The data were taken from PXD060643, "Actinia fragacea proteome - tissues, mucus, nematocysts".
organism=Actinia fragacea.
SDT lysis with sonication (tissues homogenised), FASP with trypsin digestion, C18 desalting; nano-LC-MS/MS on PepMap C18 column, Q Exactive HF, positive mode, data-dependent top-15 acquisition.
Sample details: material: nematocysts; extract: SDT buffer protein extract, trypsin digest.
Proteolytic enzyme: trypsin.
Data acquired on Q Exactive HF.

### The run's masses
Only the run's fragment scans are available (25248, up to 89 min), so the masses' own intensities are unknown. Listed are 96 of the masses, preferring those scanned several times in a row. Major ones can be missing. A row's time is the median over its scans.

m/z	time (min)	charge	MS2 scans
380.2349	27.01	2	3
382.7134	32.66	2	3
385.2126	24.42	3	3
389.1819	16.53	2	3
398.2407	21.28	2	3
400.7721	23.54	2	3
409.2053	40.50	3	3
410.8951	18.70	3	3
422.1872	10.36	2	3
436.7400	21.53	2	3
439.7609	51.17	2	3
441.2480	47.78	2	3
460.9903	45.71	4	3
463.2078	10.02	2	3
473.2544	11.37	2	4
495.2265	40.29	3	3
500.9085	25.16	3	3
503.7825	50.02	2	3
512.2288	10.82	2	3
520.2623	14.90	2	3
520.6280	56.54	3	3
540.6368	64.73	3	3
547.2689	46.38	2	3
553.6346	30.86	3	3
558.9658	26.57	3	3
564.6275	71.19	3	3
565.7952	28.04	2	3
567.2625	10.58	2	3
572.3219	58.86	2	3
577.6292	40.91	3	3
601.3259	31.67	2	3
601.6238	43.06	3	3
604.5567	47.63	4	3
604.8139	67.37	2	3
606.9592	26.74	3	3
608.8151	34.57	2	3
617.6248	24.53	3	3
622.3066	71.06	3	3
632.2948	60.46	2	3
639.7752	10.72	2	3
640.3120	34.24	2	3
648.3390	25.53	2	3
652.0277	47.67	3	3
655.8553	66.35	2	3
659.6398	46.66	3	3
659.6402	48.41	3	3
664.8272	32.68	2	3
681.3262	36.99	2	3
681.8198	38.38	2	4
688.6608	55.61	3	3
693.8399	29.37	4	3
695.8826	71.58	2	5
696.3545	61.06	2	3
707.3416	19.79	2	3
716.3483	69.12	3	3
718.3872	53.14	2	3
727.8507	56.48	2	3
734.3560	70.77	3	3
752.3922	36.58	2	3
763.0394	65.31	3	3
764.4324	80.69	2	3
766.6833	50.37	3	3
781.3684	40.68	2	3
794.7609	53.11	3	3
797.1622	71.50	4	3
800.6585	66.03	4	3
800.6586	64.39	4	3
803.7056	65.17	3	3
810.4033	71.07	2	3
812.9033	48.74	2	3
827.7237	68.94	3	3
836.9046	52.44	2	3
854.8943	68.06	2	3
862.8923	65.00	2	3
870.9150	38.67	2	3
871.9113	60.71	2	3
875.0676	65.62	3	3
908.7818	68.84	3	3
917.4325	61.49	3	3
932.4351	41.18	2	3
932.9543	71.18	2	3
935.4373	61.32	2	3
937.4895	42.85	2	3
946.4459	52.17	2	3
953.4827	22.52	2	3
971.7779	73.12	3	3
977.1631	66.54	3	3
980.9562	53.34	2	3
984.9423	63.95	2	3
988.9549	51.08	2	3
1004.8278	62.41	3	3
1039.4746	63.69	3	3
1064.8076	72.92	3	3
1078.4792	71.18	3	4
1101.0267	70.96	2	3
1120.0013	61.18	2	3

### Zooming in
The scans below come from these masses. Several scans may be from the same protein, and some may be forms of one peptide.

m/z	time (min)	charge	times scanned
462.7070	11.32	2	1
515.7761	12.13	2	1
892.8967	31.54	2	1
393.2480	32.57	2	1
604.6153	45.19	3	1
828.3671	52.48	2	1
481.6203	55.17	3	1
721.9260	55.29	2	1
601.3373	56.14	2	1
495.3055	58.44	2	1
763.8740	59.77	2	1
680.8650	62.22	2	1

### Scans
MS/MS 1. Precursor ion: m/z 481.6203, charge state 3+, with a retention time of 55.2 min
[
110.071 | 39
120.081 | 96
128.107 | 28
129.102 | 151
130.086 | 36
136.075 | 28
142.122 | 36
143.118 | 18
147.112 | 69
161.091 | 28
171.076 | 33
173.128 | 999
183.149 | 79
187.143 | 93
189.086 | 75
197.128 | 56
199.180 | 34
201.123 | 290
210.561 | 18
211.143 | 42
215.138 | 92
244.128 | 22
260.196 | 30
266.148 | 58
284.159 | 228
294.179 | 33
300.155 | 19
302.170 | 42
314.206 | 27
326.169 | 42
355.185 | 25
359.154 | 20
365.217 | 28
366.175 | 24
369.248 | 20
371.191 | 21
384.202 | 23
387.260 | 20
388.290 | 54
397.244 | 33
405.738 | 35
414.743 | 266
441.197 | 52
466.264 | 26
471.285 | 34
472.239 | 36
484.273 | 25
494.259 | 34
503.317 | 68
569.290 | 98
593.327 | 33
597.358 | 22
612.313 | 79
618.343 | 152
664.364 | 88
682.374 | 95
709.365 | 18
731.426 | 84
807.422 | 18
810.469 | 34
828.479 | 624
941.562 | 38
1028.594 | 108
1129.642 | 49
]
Labelled peaks:
ion	m/z
y1	147.11
y2	260.20
y3	388.29
y4	503.32
y5	618.34
y6	731.43
y7	828.48
y7++	414.74
y8	941.56
y8++	471.29
y9	1028.59
y10	1129.64
b2	201.12
b3	314.21
y1-H2O	129.10
y1-NH3	130.09
y7-H2O	810.47
y7-H2O++	405.74
b4-H2O	397.24
b5-H2O	484.27
b6-H2O	597.36
a2	173.13
int TS-CO	161.09
int TS-H2O	171.08
int LP-CO	183.15
int IT-CO	187.14
int TS	189.09
int IT-H2O	197.13
int LP	211.14
int IT	215.14
int DK	244.13
int ITS-H2O	284.16
int ITS	302.17
int PID	326.17
int DDK	359.15
int PIDD	441.20
int IDDK	472.24
int PIDDK	569.29
int PIDDKL	682.37
Peptide call: SLITSLPIDDKLK (99%)
From: Uncharacterized protein LOC116305623 (LOC116305623, A0A6P8IVU9, Actinia tenebrosa)

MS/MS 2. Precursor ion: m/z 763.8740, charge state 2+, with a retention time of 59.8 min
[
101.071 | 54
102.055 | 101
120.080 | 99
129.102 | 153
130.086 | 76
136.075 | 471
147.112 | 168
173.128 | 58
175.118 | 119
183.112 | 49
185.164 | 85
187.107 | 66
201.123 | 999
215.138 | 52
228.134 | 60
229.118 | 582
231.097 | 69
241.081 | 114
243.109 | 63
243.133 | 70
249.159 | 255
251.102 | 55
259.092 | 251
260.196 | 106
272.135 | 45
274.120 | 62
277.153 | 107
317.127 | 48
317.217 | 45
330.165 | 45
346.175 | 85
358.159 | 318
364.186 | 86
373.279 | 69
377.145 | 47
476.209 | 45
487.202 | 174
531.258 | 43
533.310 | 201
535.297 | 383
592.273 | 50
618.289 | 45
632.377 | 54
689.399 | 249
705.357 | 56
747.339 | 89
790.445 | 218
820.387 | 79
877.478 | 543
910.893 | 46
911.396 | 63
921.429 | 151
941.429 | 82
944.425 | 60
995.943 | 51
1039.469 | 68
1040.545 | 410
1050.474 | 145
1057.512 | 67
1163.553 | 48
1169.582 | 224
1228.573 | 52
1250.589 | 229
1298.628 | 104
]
Labelled peaks:
ion	m/z
y1	147.11
y2	260.20
y3	373.28
y4	533.31
y5	632.38
y6	689.40
y7	790.45
y8	877.48
y9	1040.55
y10	1169.58
y11	1298.63
b2	229.12
b3	358.16
b4	487.20
y1-H2O	129.10
y1-NH3	130.09
a2	201.12
a3	330.17
int LE-CO	215.14
int EE-CO	231.10
int EE-H2O	241.08
int LE	243.13
int YS	251.10
int EE	259.09
int C[Carbamidomethyl]L	274.12
int GVC[Carbamidomethyl]	317.13
imm. E	102.06
imm. Y	136.08
Peptide call: DLEEYSTGVC[Carbamidomethyl]LIK (99%)
From: Uncharacterized protein LOC116305623 (LOC116305623, A0A6P8IVU9, Actinia tenebrosa)

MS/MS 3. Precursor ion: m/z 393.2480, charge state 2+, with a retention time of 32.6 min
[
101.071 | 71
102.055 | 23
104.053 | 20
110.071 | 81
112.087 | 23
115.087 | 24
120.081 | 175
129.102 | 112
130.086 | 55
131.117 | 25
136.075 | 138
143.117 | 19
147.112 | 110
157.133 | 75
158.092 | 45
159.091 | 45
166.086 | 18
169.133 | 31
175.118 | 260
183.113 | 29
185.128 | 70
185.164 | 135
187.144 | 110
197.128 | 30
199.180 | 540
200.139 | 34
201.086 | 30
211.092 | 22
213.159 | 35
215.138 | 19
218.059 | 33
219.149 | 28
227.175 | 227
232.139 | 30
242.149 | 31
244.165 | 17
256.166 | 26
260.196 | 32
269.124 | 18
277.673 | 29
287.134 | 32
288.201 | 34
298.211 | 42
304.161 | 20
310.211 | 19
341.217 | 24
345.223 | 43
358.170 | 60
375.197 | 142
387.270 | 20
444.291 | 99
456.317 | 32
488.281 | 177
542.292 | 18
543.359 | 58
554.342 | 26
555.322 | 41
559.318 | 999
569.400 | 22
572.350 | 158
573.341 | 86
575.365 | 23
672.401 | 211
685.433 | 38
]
Labelled peaks:
ion	m/z
y1	175.12
y2	304.16
y3	375.20
y4	488.28
y5	559.32
y6	672.40
b2	227.18
b3	298.21
y1-NH3	158.09
y2-NH3	287.13
y3-NH3	358.17
y5-NH3	542.29
a2	199.18
int LA-CO	157.13
int LA	185.13
int AE	201.09
int AIA	256.17
imm. E	102.06
imm. R-NH3	112.09
Peptide call: LLAIAER (90%)

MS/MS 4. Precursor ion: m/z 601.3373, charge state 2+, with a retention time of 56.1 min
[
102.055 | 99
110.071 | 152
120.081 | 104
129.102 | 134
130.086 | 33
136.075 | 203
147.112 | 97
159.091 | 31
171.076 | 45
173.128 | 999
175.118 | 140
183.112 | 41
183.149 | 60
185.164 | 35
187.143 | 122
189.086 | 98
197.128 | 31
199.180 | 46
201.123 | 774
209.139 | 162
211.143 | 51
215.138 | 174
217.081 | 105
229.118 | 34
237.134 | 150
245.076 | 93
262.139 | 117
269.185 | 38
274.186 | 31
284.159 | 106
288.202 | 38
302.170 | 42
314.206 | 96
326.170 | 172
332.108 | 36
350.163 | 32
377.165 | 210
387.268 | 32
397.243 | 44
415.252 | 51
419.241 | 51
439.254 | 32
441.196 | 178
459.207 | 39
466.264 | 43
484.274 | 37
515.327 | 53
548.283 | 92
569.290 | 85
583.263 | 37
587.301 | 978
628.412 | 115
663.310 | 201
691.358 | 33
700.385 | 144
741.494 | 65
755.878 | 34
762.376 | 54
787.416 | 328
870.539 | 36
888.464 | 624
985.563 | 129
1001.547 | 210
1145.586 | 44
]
Compared with scan 1, the neutral mass is about 241.18 Da lighter. The peaks in common include that scan's b2, b3 and y1. Shifted by that mass: that scan's y4 to 262.14 (y2 here), y5 to 377.17 (y3 here), y7 to 587.30 (y5 here), y8 to 700.39 (y6 here), y9 to 787.42 (y7 here).
Labelled peaks:
ion	m/z
y1	147.11
y2	262.14
y3	377.17
y5	587.30
y6	700.39
y7	787.42
y8	888.46
y9	1001.55
b2	201.12
b3	314.21
b4	415.25
y1-H2O	129.10
y1-NH3	130.09
y5-H2O	569.29
b2-H2O	183.11
b4-H2O	397.24
b5-H2O	484.27
a2	173.13
int TS-H2O	171.08
int LP-CO	183.15
int IT-CO	187.14
int TS	189.09
int IT-H2O	197.13
int LP	211.14
int IT	215.14
int ID	229.12
int ITS-H2O	284.16
int ITS	302.17
int PID	326.17
int LPID	439.25
int PIDD	441.20
Peptide call: SLITSLPIDDK (99%)
From: Uncharacterized protein LOC116305623 (LOC116305623, A0A6P8IVU9, Actinia tenebrosa)

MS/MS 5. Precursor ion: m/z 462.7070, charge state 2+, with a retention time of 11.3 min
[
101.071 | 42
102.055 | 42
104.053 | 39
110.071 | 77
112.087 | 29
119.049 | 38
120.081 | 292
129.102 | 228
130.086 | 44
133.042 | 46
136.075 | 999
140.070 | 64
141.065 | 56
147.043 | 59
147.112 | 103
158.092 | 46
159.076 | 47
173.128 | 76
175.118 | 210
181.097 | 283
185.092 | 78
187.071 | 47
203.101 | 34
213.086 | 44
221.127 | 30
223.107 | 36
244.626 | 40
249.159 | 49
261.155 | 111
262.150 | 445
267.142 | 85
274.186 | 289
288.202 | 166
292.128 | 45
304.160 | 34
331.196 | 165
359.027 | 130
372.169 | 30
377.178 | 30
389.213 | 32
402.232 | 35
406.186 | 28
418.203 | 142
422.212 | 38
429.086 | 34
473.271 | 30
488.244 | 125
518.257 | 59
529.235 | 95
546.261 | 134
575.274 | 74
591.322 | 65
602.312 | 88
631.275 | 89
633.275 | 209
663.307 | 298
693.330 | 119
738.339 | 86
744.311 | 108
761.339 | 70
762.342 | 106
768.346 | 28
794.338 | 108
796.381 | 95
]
Labelled peaks:
ion	m/z
y1	175.12
y2	274.19
y3	389.21
y4	518.26
y6	761.34
b2	292.13
y1-NH3	158.09
y6-NH3	744.31
y6-H2O++	372.17
imm. Q	101.07
imm. E	102.06
imm. R-NH3	112.09
imm. Y	136.08
Peptide call: YQDEDVR (99%)
From: Uncharacterized protein LOC116291117 (LOC116291117, A0A6P8HCD2, Actinia tenebrosa)
Looks chimeric with: YC[Carbamidomethyl]EAAPSK/2 at m/z 463.21, with y1 147.11, y3 331.20, y4 402.23, y5 473.27, y6 602.31, y7 762.34

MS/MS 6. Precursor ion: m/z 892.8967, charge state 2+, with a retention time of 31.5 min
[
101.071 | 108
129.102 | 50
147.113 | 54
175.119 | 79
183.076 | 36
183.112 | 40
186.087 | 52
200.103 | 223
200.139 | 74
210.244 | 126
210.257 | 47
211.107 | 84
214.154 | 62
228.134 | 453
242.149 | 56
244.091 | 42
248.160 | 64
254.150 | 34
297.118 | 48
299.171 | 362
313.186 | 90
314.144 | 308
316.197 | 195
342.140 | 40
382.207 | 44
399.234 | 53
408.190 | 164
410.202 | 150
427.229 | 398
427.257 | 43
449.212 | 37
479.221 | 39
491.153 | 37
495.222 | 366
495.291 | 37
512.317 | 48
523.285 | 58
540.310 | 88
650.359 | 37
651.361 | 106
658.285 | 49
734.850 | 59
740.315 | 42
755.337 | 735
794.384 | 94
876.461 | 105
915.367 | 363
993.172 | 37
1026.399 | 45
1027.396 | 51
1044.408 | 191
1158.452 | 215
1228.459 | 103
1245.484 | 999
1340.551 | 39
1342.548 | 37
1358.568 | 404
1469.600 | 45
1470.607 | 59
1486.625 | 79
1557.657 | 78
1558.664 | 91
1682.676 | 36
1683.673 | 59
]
Labelled peaks:
ion	m/z
y1	147.11
y2	248.16
y3	408.19
y4	495.22
y5	658.29
y6	755.34
y7	915.37
y8	1044.41
y9	1158.45
y10	1245.48
y11	1358.57
y12	1486.63
y13	1557.66
b2	228.13
b3	299.17
b4	427.23
b5	540.31
y1-H2O	129.10
y8-H2O	1026.40
y10-NH3	1228.46
y11-H2O	1340.55
y12-NH3	1469.60
b2-NH3	211.11
b4-NH3	410.20
b5-NH3	523.29
a2	200.14
a4	399.23
a5	512.32
int NA	186.09
int AQ	200.10
int QI-CO	214.15
int QI	242.15
int NE	244.09
int AQI	313.19
int NAQ	314.14
int SNEC[Carbamidomethyl]	491.15
imm. Q	101.07
y8-H2O iso1	1027.40
y12-NH3 iso1	1470.61
y13 iso1	1558.66
Peptide call: INAQISNEC[Carbamidomethyl]PYSC[Carbamidomethyl]TK (99%)
From: Uncharacterized protein LOC116291117 (LOC116291117, A0A6P8HCD2, Actinia tenebrosa)

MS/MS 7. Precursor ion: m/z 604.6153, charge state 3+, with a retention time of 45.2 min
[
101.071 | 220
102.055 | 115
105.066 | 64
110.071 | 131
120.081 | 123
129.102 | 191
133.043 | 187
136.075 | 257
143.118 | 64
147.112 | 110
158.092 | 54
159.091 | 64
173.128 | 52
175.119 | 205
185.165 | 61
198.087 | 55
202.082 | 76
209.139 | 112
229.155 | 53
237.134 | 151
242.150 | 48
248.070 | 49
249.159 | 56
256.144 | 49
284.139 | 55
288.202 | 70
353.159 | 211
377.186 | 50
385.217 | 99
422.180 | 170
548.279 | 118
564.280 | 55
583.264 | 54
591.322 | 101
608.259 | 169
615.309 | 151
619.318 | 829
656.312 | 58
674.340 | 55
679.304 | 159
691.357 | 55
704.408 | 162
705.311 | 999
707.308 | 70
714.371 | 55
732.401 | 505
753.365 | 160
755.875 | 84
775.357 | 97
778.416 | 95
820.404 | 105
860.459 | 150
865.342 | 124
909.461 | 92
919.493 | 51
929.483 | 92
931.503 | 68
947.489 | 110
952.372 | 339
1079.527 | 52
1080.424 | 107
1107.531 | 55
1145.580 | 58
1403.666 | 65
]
Labelled peaks:
ion	m/z
y1	175.12
y3	422.18
y4	608.26
y5	705.31
y5++	353.16
y6	865.34
y7	952.37
y8	1080.42
b3	385.22
b4	548.28
b5	619.32
b6	732.40
b7	860.46
b8	947.49
y1-NH3	158.09
b8-H2O	929.48
a5	591.32
a6	704.41
a8	919.49
int IQ	242.15
int SC[Carbamidomethyl]	248.07
int PW-CO	256.14
int PW	284.14
imm. Q	101.07
imm. C(cam)	133.04
imm. Y	136.08
imm. W	159.09
Peptide call: RLDYAIQSC[Carbamidomethyl]PWSC[Carbamidomethyl]R (99%)
From: Uncharacterized protein LOC116291117 (LOC116291117, A0A6P8HCD2, Actinia tenebrosa)

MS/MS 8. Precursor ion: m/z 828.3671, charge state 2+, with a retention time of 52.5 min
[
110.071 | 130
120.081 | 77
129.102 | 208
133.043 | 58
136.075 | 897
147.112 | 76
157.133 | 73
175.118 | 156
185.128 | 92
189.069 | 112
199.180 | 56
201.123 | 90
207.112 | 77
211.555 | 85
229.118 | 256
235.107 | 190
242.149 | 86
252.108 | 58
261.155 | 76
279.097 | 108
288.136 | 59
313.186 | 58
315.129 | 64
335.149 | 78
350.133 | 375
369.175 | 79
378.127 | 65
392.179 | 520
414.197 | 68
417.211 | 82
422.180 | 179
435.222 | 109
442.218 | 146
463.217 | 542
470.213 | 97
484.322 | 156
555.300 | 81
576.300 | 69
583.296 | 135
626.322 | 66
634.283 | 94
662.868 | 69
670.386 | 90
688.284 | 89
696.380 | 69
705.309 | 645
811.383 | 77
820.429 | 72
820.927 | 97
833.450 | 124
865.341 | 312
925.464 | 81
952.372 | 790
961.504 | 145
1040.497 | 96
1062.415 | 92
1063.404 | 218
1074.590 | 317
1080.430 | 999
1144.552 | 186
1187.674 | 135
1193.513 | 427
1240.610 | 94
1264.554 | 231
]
Relative to scan 7, this peptide measures about 156.10 Da lighter. Shared peaks include scan 7's y1, y3, y5, y6, y7 and y8. Moved by the same mass: that scan's b3 to 229.12 (b2 here), b4 to 392.18 (b3 here), b5 to 463.22 (b4 here), b6 to 576.30 (b5 here).
Labelled peaks:
ion	m/z
y1	175.12
y2	335.15
y3	422.18
y5	705.31
y6	865.34
y7	952.37
y8	1080.43
y9	1193.51
y10	1264.55
b2	229.12
b3	392.18
b4	463.22
b5	576.30
y5-NH3	688.28
y8-H2O	1062.42
y8-NH3	1063.40
a2	201.12
a4	435.22
int AI-CO	157.13
int AI	185.13
int YA-CO	207.11
int YA	235.11
int IQ	242.15
int DY	279.10
int AIQ	313.19
int DYA	350.13
imm. C(cam)	133.04
imm. Y	136.08
Peptide call: LDYAIQSC[Carbamidomethyl]PWSC[Carbamidomethyl]R (99%)
From: Uncharacterized protein LOC116291117 (LOC116291117, A0A6P8HCD2, Actinia tenebrosa)

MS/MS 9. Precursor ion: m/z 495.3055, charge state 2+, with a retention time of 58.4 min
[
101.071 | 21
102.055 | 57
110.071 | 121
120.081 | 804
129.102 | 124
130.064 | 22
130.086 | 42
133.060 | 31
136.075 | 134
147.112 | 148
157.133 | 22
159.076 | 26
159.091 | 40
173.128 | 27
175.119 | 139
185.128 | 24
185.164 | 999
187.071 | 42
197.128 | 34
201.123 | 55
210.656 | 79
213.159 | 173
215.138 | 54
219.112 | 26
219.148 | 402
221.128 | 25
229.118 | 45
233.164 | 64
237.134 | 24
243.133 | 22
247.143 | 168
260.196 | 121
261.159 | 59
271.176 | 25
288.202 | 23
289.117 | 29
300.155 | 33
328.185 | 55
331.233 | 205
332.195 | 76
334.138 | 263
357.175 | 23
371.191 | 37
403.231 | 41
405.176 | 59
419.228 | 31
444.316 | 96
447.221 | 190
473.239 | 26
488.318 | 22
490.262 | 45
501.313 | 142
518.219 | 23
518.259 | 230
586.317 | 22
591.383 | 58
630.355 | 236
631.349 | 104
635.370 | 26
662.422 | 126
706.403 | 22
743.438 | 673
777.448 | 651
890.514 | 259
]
Labelled peaks:
ion	m/z
y1	147.11
y2	260.20
y3	331.23
y4	444.32
y5	591.38
y6	662.42
y7	777.45
b2	213.16
b3	328.19
y1-H2O	129.10
y1-NH3	130.09
a2	185.16
int IA-CO	157.13
int DA-CO	159.08
int IA	185.13
int DA	187.07
int ID-CO	201.12
int AF	219.11
int ID	229.12
int FI-CO	233.16
int FI	261.16
int IDA	300.16
int AFI	332.20
int DAF	334.14
int AFIA	403.23
int IDAF	447.22
imm. F	120.08
Peptide call: VIDAFIALK (99%)
From: Uncharacterized protein LOC116291991 (LOC116291991, A0A6P8HF95, Actinia tenebrosa)

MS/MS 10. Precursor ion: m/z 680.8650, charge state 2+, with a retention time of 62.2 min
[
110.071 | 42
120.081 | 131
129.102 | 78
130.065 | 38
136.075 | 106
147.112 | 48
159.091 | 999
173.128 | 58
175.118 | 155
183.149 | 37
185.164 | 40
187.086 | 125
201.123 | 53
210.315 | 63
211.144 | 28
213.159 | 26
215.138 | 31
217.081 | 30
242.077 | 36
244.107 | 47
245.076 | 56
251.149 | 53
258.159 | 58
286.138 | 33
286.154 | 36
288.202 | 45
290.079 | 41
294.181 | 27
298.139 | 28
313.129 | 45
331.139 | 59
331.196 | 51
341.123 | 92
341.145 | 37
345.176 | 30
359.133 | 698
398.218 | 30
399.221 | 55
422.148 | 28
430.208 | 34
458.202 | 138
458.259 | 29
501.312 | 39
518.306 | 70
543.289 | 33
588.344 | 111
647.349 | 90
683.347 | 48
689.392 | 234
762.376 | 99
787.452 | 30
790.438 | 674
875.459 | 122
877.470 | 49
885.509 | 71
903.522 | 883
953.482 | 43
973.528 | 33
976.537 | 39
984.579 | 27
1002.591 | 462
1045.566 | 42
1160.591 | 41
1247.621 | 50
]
Labelled peaks:
ion	m/z
y1	175.12
y2	288.20
y4	501.31
y5	588.34
y6	689.39
y7	790.44
y8	903.52
y9	1002.59
b3	359.13
b4	458.20
y8-H2O	885.51
y9-H2O	984.58
b3-H2O	341.12
a3	331.14
a4	430.21
int VL-CO	185.16
int VL	213.16
int LT	215.14
int GW	244.11
int WV-CO	258.16
int WV	286.15
imm. W	159.09
Peptide call: DGWVLTTSNVIR (99%)
From: Uncharacterized protein LOC116305623 (LOC116305623, A0A6P8IVU9, Actinia tenebrosa)

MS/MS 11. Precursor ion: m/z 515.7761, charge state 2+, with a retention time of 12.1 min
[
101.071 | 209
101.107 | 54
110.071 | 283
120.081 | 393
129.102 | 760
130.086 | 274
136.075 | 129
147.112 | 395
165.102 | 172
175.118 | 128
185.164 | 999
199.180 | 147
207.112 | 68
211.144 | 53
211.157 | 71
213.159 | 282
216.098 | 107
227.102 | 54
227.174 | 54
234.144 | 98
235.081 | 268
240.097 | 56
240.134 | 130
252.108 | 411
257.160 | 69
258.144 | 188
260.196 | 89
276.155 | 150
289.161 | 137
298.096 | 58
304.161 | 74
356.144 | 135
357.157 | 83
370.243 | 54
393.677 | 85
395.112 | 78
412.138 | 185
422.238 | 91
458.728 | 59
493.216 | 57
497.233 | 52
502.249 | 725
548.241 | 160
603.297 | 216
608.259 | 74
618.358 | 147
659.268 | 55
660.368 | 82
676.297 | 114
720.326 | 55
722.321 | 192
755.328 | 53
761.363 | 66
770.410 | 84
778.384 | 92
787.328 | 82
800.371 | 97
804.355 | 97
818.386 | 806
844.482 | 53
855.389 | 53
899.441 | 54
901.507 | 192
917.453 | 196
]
Labelled peaks:
ion	m/z
y1	147.11
y2	276.16
y4	502.25
y5	603.30
y7	818.39
y8	917.45
b2	213.16
y1-H2O	129.10
y1-NH3	130.09
y2-H2O	258.14
y7-H2O	800.37
y8-H2O	899.44
a2	185.16
int PEE	356.14
imm. Q	101.07
imm. K	101.11
Peptide call: IVSQTPEEK (95%)
From: L-ectoine synthase (LOC116291205, A0A6P8HNF3, Actinia tenebrosa)
Looks chimeric with: NHC[Carbamidomethyl]PVFQK/2 at m/z 515.25, with b2 252.11, b3 412.14, y3 422.24, b5 608.26, y5 618.36, b6 755.33, y6 778.38

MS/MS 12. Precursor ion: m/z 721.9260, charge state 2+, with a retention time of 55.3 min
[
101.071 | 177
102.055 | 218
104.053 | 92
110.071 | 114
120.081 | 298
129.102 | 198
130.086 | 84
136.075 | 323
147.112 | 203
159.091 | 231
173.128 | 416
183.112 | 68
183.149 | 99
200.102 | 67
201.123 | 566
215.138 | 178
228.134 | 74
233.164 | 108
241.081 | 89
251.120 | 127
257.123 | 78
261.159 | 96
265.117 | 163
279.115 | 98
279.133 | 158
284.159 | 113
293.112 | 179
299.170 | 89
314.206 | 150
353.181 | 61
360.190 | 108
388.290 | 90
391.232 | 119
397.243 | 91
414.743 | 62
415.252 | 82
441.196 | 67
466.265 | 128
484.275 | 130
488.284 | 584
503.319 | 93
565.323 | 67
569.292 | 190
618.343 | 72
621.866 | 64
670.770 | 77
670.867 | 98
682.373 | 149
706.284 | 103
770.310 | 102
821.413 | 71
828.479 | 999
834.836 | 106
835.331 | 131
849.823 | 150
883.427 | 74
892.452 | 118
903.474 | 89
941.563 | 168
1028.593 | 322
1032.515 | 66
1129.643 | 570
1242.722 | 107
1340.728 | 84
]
Same neutral mass as scan 1, in a different charge state and at about the same time. Recurring here: that scan's y3, y4, y5, y7, y7++, y8, y9 and y10.
Labelled peaks:
ion	m/z
y1	147.11
y3	388.29
y4	503.32
y5	618.34
y7	828.48
y7++	414.74
y8	941.56
y9	1028.59
y10	1129.64
y10++	565.32
y11	1242.72
y11++	621.87
b2	201.12
b3	314.21
b4	415.25
y1-H2O	129.10
y1-NH3	130.09
b2-H2O	183.11
b4-H2O	397.24
b5-H2O	484.28
a2	173.13
int IT	215.14
int PIDD	441.20
int PIDDK	569.29
int PIDDKL	682.37
Peptide call: SLITSLPIDDKLK (99%)
From: Uncharacterized protein LOC116305623 (LOC116305623, A0A6P8IVU9, Actinia tenebrosa)

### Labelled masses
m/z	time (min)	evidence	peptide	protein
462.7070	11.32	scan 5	YQDEDVR	Uncharacterized protein LOC116291117 (A0A6P8HCD2)
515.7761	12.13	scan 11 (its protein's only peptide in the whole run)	IVSQTPEEK	L-ectoine synthase (A0A6P8HNF3) (rests on one peptide)
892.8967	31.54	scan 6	INAQISNEC[Carbamidomethyl]PYSC[Carbamidomethyl]TK	Uncharacterized protein LOC116291117 (A0A6P8HCD2)
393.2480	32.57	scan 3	LLAIAER	-
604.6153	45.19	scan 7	RLDYAIQSC[Carbamidomethyl]PWSC[Carbamidomethyl]R	Uncharacterized protein LOC116291117 (A0A6P8HCD2)
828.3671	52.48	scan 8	LDYAIQSC[Carbamidomethyl]PWSC[Carbamidomethyl]R	Uncharacterized protein LOC116291117 (A0A6P8HCD2)
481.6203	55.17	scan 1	SLITSLPIDDKLK	Uncharacterized protein LOC116305623 (A0A6P8IVU9)
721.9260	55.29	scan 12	SLITSLPIDDKLK	Uncharacterized protein LOC116305623 (A0A6P8IVU9)
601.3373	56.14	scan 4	SLITSLPIDDK	Uncharacterized protein LOC116305623 (A0A6P8IVU9)
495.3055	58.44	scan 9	VIDAFIALK	Uncharacterized protein LOC116291991 (A0A6P8HF95)
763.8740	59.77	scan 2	DLEEYSTGVC[Carbamidomethyl]LIK	Uncharacterized protein LOC116305623 (A0A6P8IVU9)
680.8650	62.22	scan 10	DGWVLTTSNVIR	Uncharacterized protein LOC116305623 (A0A6P8IVU9)

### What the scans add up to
- Scans 1, 2, 4, 10 and 12: 4 peptides of Uncharacterized protein LOC116305623 (LOC116305623, A0A6P8IVU9, Actinia tenebrosa). These scans cover residues 34-46, 61-73 and 93-104 of its 357 residues.
- Scans 5, 6, 7 and 8: 4 peptides of Uncharacterized protein LOC116291117 (LOC116291117, A0A6P8HCD2, Actinia tenebrosa). These scans cover residues 252-265, 338-352 and 604-610 of its 1418 residues.